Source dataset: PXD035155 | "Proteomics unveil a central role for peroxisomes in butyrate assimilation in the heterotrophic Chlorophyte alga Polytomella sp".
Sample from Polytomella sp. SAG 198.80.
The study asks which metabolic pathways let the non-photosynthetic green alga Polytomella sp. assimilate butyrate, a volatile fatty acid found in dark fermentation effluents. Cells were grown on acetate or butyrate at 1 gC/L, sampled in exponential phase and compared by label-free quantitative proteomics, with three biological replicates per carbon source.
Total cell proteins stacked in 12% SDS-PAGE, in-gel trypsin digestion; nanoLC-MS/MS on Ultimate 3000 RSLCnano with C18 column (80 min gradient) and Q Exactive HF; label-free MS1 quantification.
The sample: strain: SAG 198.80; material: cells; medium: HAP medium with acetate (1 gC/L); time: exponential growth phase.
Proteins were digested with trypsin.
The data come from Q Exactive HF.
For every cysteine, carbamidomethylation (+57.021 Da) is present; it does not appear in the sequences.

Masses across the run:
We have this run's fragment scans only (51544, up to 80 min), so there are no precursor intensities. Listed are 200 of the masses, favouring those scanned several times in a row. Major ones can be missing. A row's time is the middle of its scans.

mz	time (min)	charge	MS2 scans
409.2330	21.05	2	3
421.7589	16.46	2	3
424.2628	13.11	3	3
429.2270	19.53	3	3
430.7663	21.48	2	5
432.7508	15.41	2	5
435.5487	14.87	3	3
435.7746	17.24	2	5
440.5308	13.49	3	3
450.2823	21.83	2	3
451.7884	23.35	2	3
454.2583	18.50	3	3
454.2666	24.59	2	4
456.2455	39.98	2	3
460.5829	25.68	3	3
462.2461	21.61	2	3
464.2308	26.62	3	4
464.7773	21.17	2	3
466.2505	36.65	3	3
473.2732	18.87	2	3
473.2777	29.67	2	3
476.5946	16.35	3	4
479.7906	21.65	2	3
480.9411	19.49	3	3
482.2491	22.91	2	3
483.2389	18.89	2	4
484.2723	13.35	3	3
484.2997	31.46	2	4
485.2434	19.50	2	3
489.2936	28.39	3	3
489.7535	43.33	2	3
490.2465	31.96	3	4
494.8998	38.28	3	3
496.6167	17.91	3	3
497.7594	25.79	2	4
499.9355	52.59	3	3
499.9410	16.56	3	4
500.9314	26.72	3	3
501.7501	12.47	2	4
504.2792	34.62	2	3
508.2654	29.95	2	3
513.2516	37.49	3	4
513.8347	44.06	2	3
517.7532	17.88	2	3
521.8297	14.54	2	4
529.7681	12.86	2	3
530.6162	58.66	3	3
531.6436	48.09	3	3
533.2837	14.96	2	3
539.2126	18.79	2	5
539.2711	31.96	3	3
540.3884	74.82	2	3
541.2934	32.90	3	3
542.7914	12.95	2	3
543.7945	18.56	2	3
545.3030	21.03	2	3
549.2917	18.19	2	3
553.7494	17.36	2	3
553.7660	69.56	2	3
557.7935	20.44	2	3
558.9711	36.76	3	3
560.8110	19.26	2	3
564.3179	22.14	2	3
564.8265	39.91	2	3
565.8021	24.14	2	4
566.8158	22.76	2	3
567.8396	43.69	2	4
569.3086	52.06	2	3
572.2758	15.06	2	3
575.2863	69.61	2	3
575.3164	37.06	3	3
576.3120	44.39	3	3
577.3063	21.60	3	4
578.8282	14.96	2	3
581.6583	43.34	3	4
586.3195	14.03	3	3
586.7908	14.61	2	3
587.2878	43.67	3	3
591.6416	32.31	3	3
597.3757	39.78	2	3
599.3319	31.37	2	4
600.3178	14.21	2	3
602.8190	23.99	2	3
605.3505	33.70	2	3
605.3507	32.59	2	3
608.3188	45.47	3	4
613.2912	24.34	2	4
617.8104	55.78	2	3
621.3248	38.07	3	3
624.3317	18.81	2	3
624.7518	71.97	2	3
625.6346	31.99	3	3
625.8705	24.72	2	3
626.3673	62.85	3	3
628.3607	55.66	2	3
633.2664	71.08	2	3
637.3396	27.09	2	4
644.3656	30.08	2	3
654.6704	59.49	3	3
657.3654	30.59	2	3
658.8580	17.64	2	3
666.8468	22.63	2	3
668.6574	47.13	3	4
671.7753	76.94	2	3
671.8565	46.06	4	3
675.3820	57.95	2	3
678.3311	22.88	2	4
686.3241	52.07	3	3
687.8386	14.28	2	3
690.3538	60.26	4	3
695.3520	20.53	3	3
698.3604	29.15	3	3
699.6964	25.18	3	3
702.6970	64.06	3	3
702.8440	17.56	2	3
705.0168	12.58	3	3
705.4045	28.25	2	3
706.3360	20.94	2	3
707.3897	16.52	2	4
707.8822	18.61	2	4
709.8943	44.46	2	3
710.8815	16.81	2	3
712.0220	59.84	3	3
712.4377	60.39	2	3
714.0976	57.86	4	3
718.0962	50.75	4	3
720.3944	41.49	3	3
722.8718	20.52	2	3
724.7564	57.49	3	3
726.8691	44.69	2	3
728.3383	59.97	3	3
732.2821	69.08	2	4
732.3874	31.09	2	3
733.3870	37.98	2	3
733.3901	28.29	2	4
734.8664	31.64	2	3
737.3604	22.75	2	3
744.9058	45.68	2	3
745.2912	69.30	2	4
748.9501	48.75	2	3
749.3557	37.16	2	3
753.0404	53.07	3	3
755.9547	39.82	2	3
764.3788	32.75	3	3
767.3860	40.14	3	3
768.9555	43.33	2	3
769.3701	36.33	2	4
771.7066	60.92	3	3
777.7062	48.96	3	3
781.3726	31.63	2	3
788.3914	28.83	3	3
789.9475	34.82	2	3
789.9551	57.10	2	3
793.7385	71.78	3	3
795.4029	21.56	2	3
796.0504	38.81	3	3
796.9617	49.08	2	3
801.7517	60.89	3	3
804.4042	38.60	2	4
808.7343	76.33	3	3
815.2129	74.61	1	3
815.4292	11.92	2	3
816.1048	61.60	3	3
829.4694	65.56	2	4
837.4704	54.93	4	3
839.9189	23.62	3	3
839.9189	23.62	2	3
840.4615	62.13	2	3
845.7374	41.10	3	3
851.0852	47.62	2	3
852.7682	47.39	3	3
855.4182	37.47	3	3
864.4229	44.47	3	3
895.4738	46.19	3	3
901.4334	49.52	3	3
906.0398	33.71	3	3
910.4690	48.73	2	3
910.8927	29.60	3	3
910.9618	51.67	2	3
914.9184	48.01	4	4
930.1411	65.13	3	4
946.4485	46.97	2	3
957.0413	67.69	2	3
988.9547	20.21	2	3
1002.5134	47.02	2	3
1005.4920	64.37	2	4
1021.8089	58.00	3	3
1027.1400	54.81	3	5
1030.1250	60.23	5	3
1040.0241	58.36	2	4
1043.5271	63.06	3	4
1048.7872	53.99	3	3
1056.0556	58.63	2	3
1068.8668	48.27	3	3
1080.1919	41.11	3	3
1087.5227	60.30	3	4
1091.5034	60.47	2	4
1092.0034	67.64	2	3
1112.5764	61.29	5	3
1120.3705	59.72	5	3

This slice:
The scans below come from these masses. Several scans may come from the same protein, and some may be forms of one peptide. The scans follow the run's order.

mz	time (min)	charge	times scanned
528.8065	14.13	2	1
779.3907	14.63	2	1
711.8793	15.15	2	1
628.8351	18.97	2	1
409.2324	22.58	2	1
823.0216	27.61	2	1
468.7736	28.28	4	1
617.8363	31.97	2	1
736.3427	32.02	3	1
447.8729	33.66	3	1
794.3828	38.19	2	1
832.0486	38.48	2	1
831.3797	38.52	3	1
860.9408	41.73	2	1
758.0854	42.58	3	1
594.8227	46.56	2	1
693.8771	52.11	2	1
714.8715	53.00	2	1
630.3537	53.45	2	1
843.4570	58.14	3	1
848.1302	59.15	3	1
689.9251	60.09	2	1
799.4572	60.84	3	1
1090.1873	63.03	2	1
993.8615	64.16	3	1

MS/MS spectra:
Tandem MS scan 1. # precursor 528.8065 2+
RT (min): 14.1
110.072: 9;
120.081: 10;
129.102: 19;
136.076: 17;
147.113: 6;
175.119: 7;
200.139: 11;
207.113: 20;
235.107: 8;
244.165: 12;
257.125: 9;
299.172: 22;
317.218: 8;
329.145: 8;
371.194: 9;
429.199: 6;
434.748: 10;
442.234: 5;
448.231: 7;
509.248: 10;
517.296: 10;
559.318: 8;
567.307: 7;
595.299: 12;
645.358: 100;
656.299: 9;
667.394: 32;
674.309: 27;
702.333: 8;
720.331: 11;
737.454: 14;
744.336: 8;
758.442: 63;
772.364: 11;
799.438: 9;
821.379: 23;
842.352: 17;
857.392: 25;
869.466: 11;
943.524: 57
Matched peaks: 129.102 = y1-H2O; 147.113 = y1; 200.139 = y2-H2O; 299.172 = b3; 317.218 = y3; 329.145 = internal GAAE; 371.194 = internal AAEV; 434.748 = y9-H2O(2+); 517.296 = y5; 645.358 = y7; 758.442 = y8; 869.466 = y9-NH3; 943.524 = y10
Ranking: {"IGQLGAAEVAK": 0.99}

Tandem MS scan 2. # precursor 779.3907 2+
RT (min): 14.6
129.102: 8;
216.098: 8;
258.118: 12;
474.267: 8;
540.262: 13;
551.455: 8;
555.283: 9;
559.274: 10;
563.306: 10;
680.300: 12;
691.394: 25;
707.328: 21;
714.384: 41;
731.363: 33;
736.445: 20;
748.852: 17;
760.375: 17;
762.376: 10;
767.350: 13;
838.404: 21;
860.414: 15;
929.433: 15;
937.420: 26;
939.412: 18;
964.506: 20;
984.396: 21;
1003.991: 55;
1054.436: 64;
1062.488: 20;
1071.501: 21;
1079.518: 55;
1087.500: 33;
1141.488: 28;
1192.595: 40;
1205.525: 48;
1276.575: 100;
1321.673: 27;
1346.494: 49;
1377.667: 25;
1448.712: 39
Matched peaks: none
Ranking: no reliable match

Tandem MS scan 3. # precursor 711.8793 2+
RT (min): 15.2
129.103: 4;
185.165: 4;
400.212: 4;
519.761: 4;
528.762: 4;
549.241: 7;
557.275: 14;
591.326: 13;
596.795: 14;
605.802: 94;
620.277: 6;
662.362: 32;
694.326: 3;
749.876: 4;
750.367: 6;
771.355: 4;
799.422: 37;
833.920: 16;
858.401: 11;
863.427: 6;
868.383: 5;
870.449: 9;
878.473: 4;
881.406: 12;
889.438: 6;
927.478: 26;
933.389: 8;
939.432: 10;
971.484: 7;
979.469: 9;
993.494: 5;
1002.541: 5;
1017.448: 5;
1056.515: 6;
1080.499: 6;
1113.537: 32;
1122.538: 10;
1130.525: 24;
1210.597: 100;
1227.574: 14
Matched peaks: 185.165 = a2; 400.212 = y7(2+); 519.761 = y10-H2O(2+); 528.762 = y10(2+); 549.241 = internal PGEGAH; 557.275 = y11(2+); 591.326 = y5; 596.795 = y12-H2O(2+); 605.802 = y12(2+); 662.362 = y6; 799.422 = y7; 870.449 = y8; 927.478 = y9; 1056.515 = y10; 1113.537 = y11; 1210.597 = y12
Ranking: {"VLPGEGAHATFAPR": 0.99}

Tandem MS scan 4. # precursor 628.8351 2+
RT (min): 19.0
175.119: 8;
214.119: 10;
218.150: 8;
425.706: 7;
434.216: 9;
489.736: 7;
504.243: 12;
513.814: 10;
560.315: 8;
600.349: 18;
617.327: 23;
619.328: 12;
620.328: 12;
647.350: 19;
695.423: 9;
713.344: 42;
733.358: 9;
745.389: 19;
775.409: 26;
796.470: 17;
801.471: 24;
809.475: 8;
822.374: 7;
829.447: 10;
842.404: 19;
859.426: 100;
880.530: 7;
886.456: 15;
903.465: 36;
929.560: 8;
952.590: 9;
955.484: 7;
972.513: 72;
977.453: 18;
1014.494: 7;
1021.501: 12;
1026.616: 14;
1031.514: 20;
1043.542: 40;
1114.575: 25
Matched peaks: 175.119 = y1; 214.119 = b3; 504.243 = y4; 617.327 = y5; 745.389 = y6; 842.404 = y7-NH3; 859.426 = y7; 955.484 = y8-NH3; 972.513 = y8; 1043.542 = y9; 1114.575 = y10
Ranking: {"AAAALNQLEEAR": 0.99}

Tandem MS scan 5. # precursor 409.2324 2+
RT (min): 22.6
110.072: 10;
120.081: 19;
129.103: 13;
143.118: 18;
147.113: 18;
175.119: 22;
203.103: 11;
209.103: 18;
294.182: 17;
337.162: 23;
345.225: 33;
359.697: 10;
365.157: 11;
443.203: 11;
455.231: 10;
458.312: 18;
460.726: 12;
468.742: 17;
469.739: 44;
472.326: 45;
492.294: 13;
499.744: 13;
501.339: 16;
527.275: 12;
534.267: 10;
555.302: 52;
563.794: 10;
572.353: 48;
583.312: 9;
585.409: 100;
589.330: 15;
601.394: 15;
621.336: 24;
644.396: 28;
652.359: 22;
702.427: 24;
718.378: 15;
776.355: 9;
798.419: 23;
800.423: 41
Matched peaks: 120.081 = F immonium; 175.119 = y1; 345.225 = y3; 359.697 = y6(2+); 455.231 = b4-H2O; 492.294 = y4; 621.336 = y5
Ranking: {"VPEFGLR": 0.99}

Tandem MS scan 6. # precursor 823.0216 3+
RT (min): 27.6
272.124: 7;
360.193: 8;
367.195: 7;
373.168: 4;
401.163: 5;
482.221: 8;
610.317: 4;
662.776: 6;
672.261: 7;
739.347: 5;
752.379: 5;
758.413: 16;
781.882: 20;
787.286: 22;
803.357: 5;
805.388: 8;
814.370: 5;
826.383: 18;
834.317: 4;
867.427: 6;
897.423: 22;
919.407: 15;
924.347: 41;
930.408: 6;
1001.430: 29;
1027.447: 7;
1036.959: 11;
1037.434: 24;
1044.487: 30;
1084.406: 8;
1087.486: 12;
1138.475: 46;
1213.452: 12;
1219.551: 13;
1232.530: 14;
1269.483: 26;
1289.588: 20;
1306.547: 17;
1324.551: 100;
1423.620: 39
Matched peaks: 272.124 = b3; 373.168 = a4; 401.163 = b4; 482.221 = b5-H2O; 662.776 = y10(2+); 672.261 = y5; 787.286 = y6; 924.347 = y7; 1037.434 = y8; 1138.475 = y9; 1306.547 = y10-H2O; 1324.551 = y10; 1423.620 = y11
Ranking: {"GDVEVNDNEAVWTIHDCDYSK picked at isotope +1": 0.80, "GDVEVNDN[Deamidated]EAVWTIHDCDYSK": 0.05}
Deamidation and a 13C precursor both add about 1 Da.

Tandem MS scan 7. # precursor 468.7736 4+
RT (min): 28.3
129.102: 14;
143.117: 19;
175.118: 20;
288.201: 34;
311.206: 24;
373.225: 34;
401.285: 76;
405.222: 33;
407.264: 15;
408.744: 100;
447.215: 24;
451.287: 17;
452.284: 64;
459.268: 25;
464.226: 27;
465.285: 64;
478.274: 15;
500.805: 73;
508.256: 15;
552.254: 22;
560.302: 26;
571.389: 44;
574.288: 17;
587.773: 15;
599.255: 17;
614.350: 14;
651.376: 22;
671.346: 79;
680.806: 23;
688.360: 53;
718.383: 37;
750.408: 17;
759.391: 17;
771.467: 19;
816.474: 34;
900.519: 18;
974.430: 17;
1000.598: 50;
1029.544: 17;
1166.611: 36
Matched peaks: 129.102 = y1-H2O; 373.225 = b7(2+); 408.744 = b8(2+); 447.215 = y4; 465.285 = b9(2+); 500.805 = b10(2+); 560.302 = y5; 688.360 = y7; 759.391 = y8; 816.474 = b8; 1000.598 = b10
Ranking: {"LVRPHAAALAIAGAIEGNK": 0.90}

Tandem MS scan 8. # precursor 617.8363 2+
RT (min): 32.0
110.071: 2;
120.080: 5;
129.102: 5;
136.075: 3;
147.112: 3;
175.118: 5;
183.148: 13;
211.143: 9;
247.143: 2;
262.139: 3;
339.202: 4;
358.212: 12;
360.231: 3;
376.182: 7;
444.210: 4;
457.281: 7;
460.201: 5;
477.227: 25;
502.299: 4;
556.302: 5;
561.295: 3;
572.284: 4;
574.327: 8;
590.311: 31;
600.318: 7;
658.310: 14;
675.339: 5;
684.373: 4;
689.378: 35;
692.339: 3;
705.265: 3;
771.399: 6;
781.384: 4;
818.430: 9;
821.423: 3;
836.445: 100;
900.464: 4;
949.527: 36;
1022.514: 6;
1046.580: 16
Matched peaks: 120.080 = F immonium; 129.102 = y1-H2O; 147.112 = y1; 183.148 = internal PL-CO; 211.143 = internal PL; 247.143 = internal FV; 262.139 = y2; 358.212 = internal PLF; 376.182 = y3; 457.281 = internal PLFV; 460.201 = y4-NH3; 477.227 = y4; 590.311 = y5; 689.378 = y6; 818.430 = y7-H2O; 836.445 = y7; 949.527 = y8; 1046.580 = y9
Ranking: {"STPLFVITNDK": 0.99}

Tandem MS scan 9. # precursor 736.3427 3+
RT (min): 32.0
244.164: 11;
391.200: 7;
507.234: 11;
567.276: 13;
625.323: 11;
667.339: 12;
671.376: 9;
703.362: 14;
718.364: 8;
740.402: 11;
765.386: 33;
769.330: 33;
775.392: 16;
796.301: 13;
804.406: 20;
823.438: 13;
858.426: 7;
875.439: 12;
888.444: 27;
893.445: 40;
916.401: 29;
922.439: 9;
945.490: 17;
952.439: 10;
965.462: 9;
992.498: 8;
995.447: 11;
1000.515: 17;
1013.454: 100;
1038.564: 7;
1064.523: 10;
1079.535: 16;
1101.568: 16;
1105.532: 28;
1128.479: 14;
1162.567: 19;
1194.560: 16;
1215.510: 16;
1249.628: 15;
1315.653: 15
Matched peaks: 507.234 = y9(2+); 567.276 = y5; 765.386 = b8; 769.330 = y7; 875.439 = b9-H2O; 893.445 = b9; 916.401 = y8; 952.439 = y18-H2O(2+); 995.447 = b19(2+); 1013.454 = y9; 1079.535 = b11; 1128.479 = y10; 1194.560 = b12; 1215.510 = y11
Ranking: {"SPTVHSGVQVSDPFSDFSDAK": 0.90}

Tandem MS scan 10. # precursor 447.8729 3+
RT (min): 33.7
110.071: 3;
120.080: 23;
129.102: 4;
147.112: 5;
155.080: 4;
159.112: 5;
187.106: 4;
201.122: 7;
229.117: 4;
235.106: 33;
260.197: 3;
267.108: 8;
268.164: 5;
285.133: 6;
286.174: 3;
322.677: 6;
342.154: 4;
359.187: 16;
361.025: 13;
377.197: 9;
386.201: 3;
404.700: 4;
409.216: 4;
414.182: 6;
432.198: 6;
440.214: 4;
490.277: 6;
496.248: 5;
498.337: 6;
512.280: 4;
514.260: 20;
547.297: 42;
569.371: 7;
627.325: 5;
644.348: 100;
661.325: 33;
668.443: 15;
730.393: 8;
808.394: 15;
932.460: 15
Matched peaks: 110.071 = H immonium; 120.080 = F immonium; 129.102 = y1-H2O; 147.112 = y1; 235.106 = a2; 359.187 = y3-H2O; 377.197 = y3; 404.700 = y6(2+); 432.198 = internal FFH; 440.214 = y7(2+); 496.248 = y4-H2O; 514.260 = y4; 661.325 = y5; 808.394 = y6; 932.460 = y8-H2O
Ranking: {"DFEAAFFHETK": 0.99}

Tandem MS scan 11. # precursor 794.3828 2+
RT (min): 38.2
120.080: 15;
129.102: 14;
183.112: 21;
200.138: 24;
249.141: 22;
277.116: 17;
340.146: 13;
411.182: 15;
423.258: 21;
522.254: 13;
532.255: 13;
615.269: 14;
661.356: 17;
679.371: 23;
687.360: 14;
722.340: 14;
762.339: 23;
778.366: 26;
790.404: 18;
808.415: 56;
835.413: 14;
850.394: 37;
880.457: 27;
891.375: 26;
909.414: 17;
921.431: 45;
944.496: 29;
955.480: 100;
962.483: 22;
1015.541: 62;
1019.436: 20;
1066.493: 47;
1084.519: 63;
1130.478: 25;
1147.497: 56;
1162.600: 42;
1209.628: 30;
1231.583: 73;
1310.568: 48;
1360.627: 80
Matched peaks: 120.080 = F immonium; 129.102 = y1-H2O; 200.138 = a2; 277.116 = internal EF; 340.146 = b3-NH3; 423.258 = y3; 615.269 = b5-H2O; 679.371 = y5; 762.339 = b6-H2O; 790.404 = y6-H2O; 808.415 = y6; 891.375 = b7-H2O; 955.480 = y7; 1019.436 = b8-H2O; 1084.519 = y8; 1147.497 = b9-H2O; 1231.583 = y9; 1310.568 = b10-H2O; 1360.627 = y10
Ranking: {"QVEFEFEQQYLK": 0.99}

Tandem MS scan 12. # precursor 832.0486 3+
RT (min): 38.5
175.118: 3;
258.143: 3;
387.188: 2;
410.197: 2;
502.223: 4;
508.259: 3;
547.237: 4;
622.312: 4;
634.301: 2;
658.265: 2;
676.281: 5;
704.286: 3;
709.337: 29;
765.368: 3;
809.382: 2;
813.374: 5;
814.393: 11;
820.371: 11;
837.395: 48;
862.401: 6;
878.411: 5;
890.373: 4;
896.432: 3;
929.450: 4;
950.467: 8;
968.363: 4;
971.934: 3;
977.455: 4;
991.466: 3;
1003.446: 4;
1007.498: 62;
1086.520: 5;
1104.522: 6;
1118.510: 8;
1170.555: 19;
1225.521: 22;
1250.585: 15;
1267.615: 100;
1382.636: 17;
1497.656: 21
Matched peaks: 175.118 = y1; 258.143 = b3; 387.188 = b4; 410.197 = y6-H2O(2+); 508.259 = y3; 547.237 = b10-NH3(2+); 622.312 = y4; 634.301 = y10(2+); 709.337 = y5; 813.374 = y13(2+); 820.371 = y6-NH3; 837.395 = y6; 950.467 = y7; 971.934 = y16(2+); 977.455 = b9-H2O; 1007.498 = y8; 1170.555 = y9; 1225.521 = b11; 1250.585 = y10-NH3; 1267.615 = y10; 1382.636 = y11; 1497.656 = y12
Ranking: {"SGIEYESTKDDPYGIQSNWFR picked at isotope +2": 0.99}

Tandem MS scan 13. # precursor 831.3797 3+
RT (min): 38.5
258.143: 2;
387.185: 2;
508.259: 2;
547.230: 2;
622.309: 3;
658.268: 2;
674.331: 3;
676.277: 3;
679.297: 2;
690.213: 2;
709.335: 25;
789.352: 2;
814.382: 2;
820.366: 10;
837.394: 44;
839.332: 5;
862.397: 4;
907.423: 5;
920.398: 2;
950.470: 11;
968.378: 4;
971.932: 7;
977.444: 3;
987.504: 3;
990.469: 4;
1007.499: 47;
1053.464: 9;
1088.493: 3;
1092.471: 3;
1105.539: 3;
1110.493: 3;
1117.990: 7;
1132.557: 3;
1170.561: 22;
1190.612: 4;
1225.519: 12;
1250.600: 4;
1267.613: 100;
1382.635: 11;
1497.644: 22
Matched peaks: 258.143 = b3; 387.185 = b4; 508.259 = y3; 547.230 = b10-NH3(2+); 622.309 = y4; 679.297 = b6; 709.335 = y5; 820.366 = y6-NH3; 837.394 = y6; 907.423 = y15(2+); 950.470 = y7; 971.932 = y16(2+); 977.444 = b9-H2O; 990.469 = y8-NH3; 1007.499 = y8; 1053.464 = y17(2+); 1092.471 = b10-H2O; 1110.493 = b10; 1117.990 = y18(2+); 1170.561 = y9; 1225.519 = b11; 1250.600 = y10-NH3; 1267.613 = y10; 1382.635 = y11; 1497.644 = y12
Ranking: {"SGIEYESTKDDPYGIQSNWFR": 0.99}

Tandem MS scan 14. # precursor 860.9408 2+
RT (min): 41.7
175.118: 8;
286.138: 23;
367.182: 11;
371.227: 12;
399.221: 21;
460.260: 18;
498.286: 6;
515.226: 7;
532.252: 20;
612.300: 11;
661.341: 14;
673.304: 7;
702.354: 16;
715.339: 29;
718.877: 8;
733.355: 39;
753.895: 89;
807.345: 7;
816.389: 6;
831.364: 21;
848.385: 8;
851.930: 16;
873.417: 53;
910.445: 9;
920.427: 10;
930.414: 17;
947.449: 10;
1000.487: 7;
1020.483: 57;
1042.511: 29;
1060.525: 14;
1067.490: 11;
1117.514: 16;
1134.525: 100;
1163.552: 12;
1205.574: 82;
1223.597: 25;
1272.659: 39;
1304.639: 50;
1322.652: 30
Matched peaks: 175.118 = y1; 286.138 = b3; 371.227 = a4; 399.221 = b4; 460.260 = y3; 498.286 = b5; 612.300 = y10(2+); 715.339 = y6-H2O; 733.355 = y6; 753.895 = y13(2+); 848.385 = y7; 851.930 = precursor-H2O(2+); 930.414 = y8-NH3; 947.449 = y8; 1042.511 = y9-H2O; 1060.525 = y9; 1205.574 = y10-H2O; 1223.597 = y10; 1322.652 = y11
Ranking: {"VDAIVYLVDSADRER": 0.99}

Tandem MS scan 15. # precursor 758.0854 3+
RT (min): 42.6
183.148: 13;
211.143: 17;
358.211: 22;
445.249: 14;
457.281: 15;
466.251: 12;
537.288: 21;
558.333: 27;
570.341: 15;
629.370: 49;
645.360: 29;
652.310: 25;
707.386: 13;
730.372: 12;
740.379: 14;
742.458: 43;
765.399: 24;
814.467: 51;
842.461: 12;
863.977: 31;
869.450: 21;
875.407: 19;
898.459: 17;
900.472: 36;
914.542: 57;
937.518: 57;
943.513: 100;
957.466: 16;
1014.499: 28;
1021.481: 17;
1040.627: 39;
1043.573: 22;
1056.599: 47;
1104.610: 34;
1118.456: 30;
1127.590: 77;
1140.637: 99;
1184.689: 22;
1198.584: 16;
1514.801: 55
Matched peaks: 358.211 = internal PLF; 457.281 = internal PLFV; 645.360 = b6; 707.386 = y14(2+); 814.467 = b15(2+); 863.977 = y17(2+); 937.518 = y18(2+); 943.513 = y10; 1056.599 = y11; 1184.689 = y12; 1514.801 = b14
Ranking: {"STPLFVITNDKIGQLGAAEVAK": 0.90}

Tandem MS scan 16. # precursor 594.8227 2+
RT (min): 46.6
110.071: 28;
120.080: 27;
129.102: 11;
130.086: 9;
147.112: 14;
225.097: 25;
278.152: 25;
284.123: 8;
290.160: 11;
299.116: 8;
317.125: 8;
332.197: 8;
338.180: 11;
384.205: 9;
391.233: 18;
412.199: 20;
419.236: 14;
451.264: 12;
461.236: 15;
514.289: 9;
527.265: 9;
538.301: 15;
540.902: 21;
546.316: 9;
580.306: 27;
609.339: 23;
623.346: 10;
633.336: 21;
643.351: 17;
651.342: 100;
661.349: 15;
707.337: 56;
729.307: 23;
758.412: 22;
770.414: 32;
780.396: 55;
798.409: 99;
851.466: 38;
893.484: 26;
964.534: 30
Matched peaks: 110.071 = H immonium; 120.080 = F immonium; 129.102 = y1-H2O; 130.086 = y1-NH3; 147.112 = y1; 225.097 = b2; 278.152 = y2; 332.197 = internal AFL; 338.180 = b3; 391.233 = y3; 451.264 = b4; 461.236 = internal LEAF; 538.301 = y4; 580.306 = b5; 609.339 = y5; 623.346 = a6; 633.336 = b6-H2O; 651.342 = b6; 770.414 = a7; 780.396 = b7-H2O; 798.409 = b7; 851.466 = y7; 893.484 = b8-H2O
Ranking: {"HSLLEAFLMK": 0.99}

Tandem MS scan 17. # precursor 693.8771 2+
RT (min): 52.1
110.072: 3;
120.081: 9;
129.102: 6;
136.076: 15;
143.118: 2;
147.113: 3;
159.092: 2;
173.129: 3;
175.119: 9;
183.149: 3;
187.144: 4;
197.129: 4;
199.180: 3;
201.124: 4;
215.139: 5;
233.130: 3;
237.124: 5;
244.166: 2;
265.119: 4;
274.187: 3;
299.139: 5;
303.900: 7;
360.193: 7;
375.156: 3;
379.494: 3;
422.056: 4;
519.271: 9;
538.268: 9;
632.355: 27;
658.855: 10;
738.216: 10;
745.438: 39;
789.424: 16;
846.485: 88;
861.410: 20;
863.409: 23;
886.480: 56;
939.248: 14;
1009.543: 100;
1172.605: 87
Matched peaks: 136.076 = Y immonium; 175.119 = y1; 187.144 = a2; 197.129 = b2-H2O; 215.139 = b2; 237.124 = internal TY-CO; 265.119 = internal TY; 274.187 = y2; 360.193 = b3-H2O; 519.271 = y4; 632.355 = y5; 745.438 = y6; 846.485 = y7; 1009.543 = y8; 1172.605 = y9
Ranking: {"LTYYTILNMVR": 0.99}

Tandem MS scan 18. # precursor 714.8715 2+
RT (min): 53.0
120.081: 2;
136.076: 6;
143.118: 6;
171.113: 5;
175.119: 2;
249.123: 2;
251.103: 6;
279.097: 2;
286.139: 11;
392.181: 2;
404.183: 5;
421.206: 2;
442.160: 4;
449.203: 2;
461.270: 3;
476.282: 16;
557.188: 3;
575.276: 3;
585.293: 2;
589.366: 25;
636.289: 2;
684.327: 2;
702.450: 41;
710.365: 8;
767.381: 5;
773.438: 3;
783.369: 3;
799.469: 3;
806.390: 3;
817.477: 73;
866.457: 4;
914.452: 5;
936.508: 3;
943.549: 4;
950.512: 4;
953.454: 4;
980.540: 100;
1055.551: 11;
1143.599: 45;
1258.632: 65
Matched peaks: 136.076 = Y immonium; 143.118 = a2; 171.113 = b2; 175.119 = y1; 251.103 = internal DY-CO; 279.097 = internal DY; 286.139 = b3; 392.181 = internal LDY; 421.206 = a4; 442.160 = internal DYY; 449.203 = b4; 476.282 = y4; 557.188 = internal DYYD; 589.366 = y5; 702.450 = y6; 799.469 = y7-H2O; 817.477 = y7; 953.454 = b8; 980.540 = y8; 1143.599 = y9; 1258.632 = y10
Ranking: {"GLDYYDILSLTR": 0.99}

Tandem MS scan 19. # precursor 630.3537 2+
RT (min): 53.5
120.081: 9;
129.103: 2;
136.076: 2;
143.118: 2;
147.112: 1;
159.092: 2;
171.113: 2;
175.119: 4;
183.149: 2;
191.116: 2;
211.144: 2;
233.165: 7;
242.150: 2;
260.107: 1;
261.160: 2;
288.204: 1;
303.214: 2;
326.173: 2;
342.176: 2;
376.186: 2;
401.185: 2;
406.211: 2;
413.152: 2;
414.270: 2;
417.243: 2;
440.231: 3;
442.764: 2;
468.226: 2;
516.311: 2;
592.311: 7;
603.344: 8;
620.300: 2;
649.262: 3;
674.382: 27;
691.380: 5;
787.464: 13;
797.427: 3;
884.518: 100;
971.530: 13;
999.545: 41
Matched peaks: 120.081 = F immonium; 175.119 = y1; 183.149 = internal PL-CO; 211.144 = internal PL; 233.165 = a2; 261.160 = b2; 376.186 = b3; 417.243 = y3; 442.764 = y8(2+); 516.311 = y4; 603.344 = y5; 674.382 = y6; 787.464 = y7; 884.518 = y8; 999.545 = y9
Ranking: {"FLDPLASVLER": 0.99}

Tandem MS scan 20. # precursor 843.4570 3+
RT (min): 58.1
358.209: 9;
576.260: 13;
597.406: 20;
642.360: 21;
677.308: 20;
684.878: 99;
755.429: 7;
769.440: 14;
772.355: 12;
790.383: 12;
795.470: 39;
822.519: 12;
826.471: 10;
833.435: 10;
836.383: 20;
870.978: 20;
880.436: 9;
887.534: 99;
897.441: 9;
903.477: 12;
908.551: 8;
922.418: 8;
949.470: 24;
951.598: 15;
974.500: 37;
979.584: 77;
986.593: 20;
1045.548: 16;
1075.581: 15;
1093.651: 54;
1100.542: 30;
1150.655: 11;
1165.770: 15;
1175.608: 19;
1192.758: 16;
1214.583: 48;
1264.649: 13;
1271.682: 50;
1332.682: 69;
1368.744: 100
Matched peaks: 769.440 = b7; 887.534 = y8; 986.593 = y9; 1100.542 = b10; 1214.583 = b11
Ranking: {"KELDGLLSDENLSQVPFLVLGNK": 0.60}

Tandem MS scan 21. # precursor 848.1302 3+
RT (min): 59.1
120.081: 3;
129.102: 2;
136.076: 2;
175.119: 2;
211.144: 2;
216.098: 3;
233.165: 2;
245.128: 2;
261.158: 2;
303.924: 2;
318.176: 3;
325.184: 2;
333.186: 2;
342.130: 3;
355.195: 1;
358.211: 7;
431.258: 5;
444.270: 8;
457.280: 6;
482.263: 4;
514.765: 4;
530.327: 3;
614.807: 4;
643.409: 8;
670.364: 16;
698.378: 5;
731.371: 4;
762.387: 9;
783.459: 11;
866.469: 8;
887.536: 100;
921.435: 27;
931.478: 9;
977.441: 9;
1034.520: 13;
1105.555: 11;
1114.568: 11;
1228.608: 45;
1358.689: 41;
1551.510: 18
Matched peaks: 120.081 = F immonium; 129.102 = y1-H2O; 216.098 = internal SQ; 245.128 = internal PF; 261.158 = y2; 318.176 = y3; 325.184 = internal QVP; 358.211 = internal PFL; 431.258 = y4; 444.270 = y8(2+); 457.280 = internal VPFL; 482.263 = b4-H2O; 530.327 = y5; 614.807 = b11(2+); 643.409 = y6; 670.364 = b6; 783.459 = b7; 887.536 = y8; 1114.568 = b10; 1228.608 = b11
Ranking: {"KELD[Methyl]GLLSDENLSQVPFLVLGNK": 0.20, "KE[Methyl]LDGLLSDENLSQVPFLVLGNK": 0.15, "K[Methyl]ELDGLLSDENLSQVPFLVLGNK": 0.05}
The fragments leave the site open.

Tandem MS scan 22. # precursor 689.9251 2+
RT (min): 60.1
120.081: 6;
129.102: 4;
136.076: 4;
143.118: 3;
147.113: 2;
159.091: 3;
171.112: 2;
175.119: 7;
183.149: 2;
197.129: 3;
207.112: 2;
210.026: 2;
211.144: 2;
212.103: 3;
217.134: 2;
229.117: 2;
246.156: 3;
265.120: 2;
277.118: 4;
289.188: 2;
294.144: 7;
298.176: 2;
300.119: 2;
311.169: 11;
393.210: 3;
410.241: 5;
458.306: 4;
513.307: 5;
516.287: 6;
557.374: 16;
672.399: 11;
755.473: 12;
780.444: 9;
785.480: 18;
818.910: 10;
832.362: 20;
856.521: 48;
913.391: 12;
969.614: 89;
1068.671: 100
Matched peaks: 143.118 = internal AV-CO; 171.112 = internal AV; 175.119 = y1; 197.129 = internal PV; 212.103 = b2; 229.117 = internal LD; 294.144 = b3-NH3; 311.169 = b3; 393.210 = b4-NH3; 410.241 = b4; 557.374 = y5; 672.399 = y6; 785.480 = y7; 856.521 = y8; 969.614 = y9; 1068.671 = y10
Ranking: {"NPVVLALDAVLVR": 0.98}

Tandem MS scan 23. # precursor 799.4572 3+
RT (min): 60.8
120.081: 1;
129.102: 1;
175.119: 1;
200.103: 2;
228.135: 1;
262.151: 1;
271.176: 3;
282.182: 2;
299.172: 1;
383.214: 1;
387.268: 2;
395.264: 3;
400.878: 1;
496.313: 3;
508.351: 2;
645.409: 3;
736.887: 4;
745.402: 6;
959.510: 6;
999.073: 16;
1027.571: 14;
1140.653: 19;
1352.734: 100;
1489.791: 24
Matched peaks: 175.119 = y1; 200.103 = b3; 228.135 = internal AGV; 271.176 = y2-NH3; 282.182 = internal PAL; 299.172 = b4; 387.268 = y3; 395.264 = internal PALL; 508.351 = internal PALLI; 645.409 = internal PALLIH; 736.887 = y13-NH3(2+); 745.402 = y13(2+); 999.073 = y18(2+); 1027.571 = y9; 1140.653 = y10; 1352.734 = y12; 1489.791 = y13
Ranking: {"AAGVTPALLIHPDLPESLVDVLR": 0.90}

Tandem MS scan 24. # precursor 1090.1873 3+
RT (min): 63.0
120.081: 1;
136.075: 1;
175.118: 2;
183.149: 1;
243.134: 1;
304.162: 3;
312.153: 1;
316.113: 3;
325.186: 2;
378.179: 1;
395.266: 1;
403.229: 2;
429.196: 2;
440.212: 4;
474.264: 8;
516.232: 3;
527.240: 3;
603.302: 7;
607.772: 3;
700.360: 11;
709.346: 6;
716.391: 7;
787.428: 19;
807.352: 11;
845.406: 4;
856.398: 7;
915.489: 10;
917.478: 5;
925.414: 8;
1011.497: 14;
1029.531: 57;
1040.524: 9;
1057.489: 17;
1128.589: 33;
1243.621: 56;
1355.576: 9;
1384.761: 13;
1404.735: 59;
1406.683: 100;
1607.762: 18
Matched peaks: 120.081 = F immonium; 136.075 = Y immonium; 175.118 = y1; 243.134 = internal EL; 304.162 = y2; 316.113 = b3; 325.186 = internal PLN; 403.229 = y3; 429.196 = b4; 440.212 = internal PLND; 474.264 = y4; 516.232 = b5; 527.240 = internal PLNDS; 603.302 = y5; 716.391 = y6; 787.428 = y7; 807.352 = b8; 915.489 = y8; 1029.531 = y9; 1128.589 = y10; 1243.621 = y11; 1406.683 = y12
Ranking: {"ADELSSGFPLNDSSIESIYDVNQAIEAVER": 0.99}

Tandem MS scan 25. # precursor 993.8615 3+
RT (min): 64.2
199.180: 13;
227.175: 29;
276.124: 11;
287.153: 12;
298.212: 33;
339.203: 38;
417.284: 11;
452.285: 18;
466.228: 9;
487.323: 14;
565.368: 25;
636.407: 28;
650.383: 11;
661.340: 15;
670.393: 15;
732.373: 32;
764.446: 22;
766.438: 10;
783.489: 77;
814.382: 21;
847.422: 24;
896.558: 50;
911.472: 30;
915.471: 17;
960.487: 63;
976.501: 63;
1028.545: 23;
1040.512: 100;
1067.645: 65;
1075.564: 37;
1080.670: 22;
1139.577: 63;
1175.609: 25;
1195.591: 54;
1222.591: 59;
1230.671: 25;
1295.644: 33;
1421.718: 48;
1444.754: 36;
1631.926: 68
Matched peaks: 199.180 = a2; 227.175 = b2; 298.212 = b3; 339.203 = internal PLQ; 452.285 = internal PLQI; 487.323 = y4; 565.368 = internal PLQIL; 636.407 = internal PLQILA; 650.383 = y5; 766.438 = b7-NH3; 783.489 = b7; 896.558 = b8; 911.472 = y7; 1040.512 = y8; 1080.670 = b10; 1139.577 = y9
Ranking: {"LLAFPLQILAQQASAQM[Oxidation]VEM[Oxidation]NYNLIK": 0.90}

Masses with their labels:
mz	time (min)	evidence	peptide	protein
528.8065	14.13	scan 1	IGQLGAAEVAK	Glucokinase (A0A7S0UVV6)
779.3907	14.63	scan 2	unlabelled	-
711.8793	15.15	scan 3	VLPGEGAHATFAPR	Glucokinase (A0A7S0UVV6)
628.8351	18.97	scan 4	AAAALNQLEEAR	Uncharacterized protein (A0A7S0UXZ6)
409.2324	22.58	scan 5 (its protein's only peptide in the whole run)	VPEFGLR	MI domain-containing protein (A0A7S0UMT9) (rests on one peptide)
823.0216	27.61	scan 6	GDVEVNDNEAVWTIHDCDYSK picked at isotope +1 (uncertain)	Uncharacterized protein (A0A7S0UJR2)
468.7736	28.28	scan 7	LVRPHAAALAIAGAIEGNK	Glucokinase (A0A7S0UVV6)
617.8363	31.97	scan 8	STPLFVITNDK	Glucokinase (A0A7S0UVV6)
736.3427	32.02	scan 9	SPTVHSGVQVSDPFSDFSDAK	DUF7906 domain-containing protein (A0A7S0YD02)
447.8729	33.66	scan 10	DFEAAFFHETK	J domain-containing protein (A0A7S0V4F8)
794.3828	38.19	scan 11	QVEFEFEQQYLK	Uncharacterized protein (A0A7S0UJR2)
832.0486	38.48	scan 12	SGIEYESTKDDPYGIQSNWFR picked at isotope +2	Uncharacterized protein (A0A7S0UJR2)
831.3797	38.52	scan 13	SGIEYESTKDDPYGIQSNWFR	Uncharacterized protein (A0A7S0UJR2)
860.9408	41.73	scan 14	VDAIVYLVDSADRER	Uncharacterized protein (A0A7S0VK49)
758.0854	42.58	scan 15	STPLFVITNDKIGQLGAAEVAK	Glucokinase (A0A7S0UVV6)
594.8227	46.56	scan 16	HSLLEAFLMK	Glucokinase (A0A7S0UVV6)
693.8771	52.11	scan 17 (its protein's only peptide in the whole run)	LTYYTILNMVR	Helicase C-terminal domain-containing protein (A0A7S0VQ82) (rests on one peptide)
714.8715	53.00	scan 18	GLDYYDILSLTR	J domain-containing protein (A0A7S0V4F8)
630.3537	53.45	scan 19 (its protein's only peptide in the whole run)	FLDPLASVLER	Uncharacterized protein (A0A7S0USD1) (rests on one peptide)
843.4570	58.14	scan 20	KELDGLLSDENLSQVPFLVLGNK (uncertain)	Uncharacterized protein (A0A7S0VK49), if the peptide is right
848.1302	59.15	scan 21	KELD[Methyl]GLLSDENLSQVPFLVLGNK (only a guess)	Uncharacterized protein (A0A7S0VK49), if the peptide is right
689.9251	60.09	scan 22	NPVVLALDAVLVR	DUF7906 domain-containing protein (A0A7S0YD02)
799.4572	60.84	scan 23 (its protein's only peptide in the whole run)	AAGVTPALLIHPDLPESLVDVLR	Uncharacterized protein (A0A7S0YGK7) (rests on one peptide)
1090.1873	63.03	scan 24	ADELSSGFPLNDSSIESIYDVNQAIEAVER	Membrane insertase YidC/Oxa/ALB C-terminal domain-containing protein (A0A7S0VCD6)
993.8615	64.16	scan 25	LLAFPLQILAQQASAQM[Oxidation]VEM[Oxidation]NYNLIK	Membrane insertase YidC/Oxa/ALB C-terminal domain-containing protein (A0A7S0VCD6)

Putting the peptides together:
- Scans 1, 3, 7, 8, 15 and 16: 6 peptides of Glucokinase (PPAR00522_LOCUS4060, A0A7S0UVV6, Polytomella parva). These scans cover residues 108-126, 209-222, 339-348 and 360-381 of its 386 residues.
- Scans 6, 11, 12 and 13: 3 peptides of Uncharacterized protein (PPAR00522_LOCUS1068, A0A7S0UJR2, Polytomella parva). These scans cover residues 97-117, 145-156 and 250-270 of its 327 residues.
- Scans 9 and 22: 2 peptides of DUF7906 domain-containing protein (PPAR00522_LOCUS128, A0A7S0YD02, Polytomella parva). These scans cover residues 58-78 and 765-777 of its 906 residues.
- Scans 10 and 18: 2 peptides of J domain-containing protein (PPAR00522_LOCUS14173, A0A7S0V4F8, Polytomella parva). These scans cover residues 11-22 and 354-364 of its 373 residues.
- Scans 24 and 25: 2 peptides of Membrane insertase YidC/Oxa/ALB C-terminal domain-containing protein (PPAR00522_LOCUS14519, A0A7S0VCD6, Polytomella parva). These scans cover residues 84-113 and 158-183 of its 422 residues.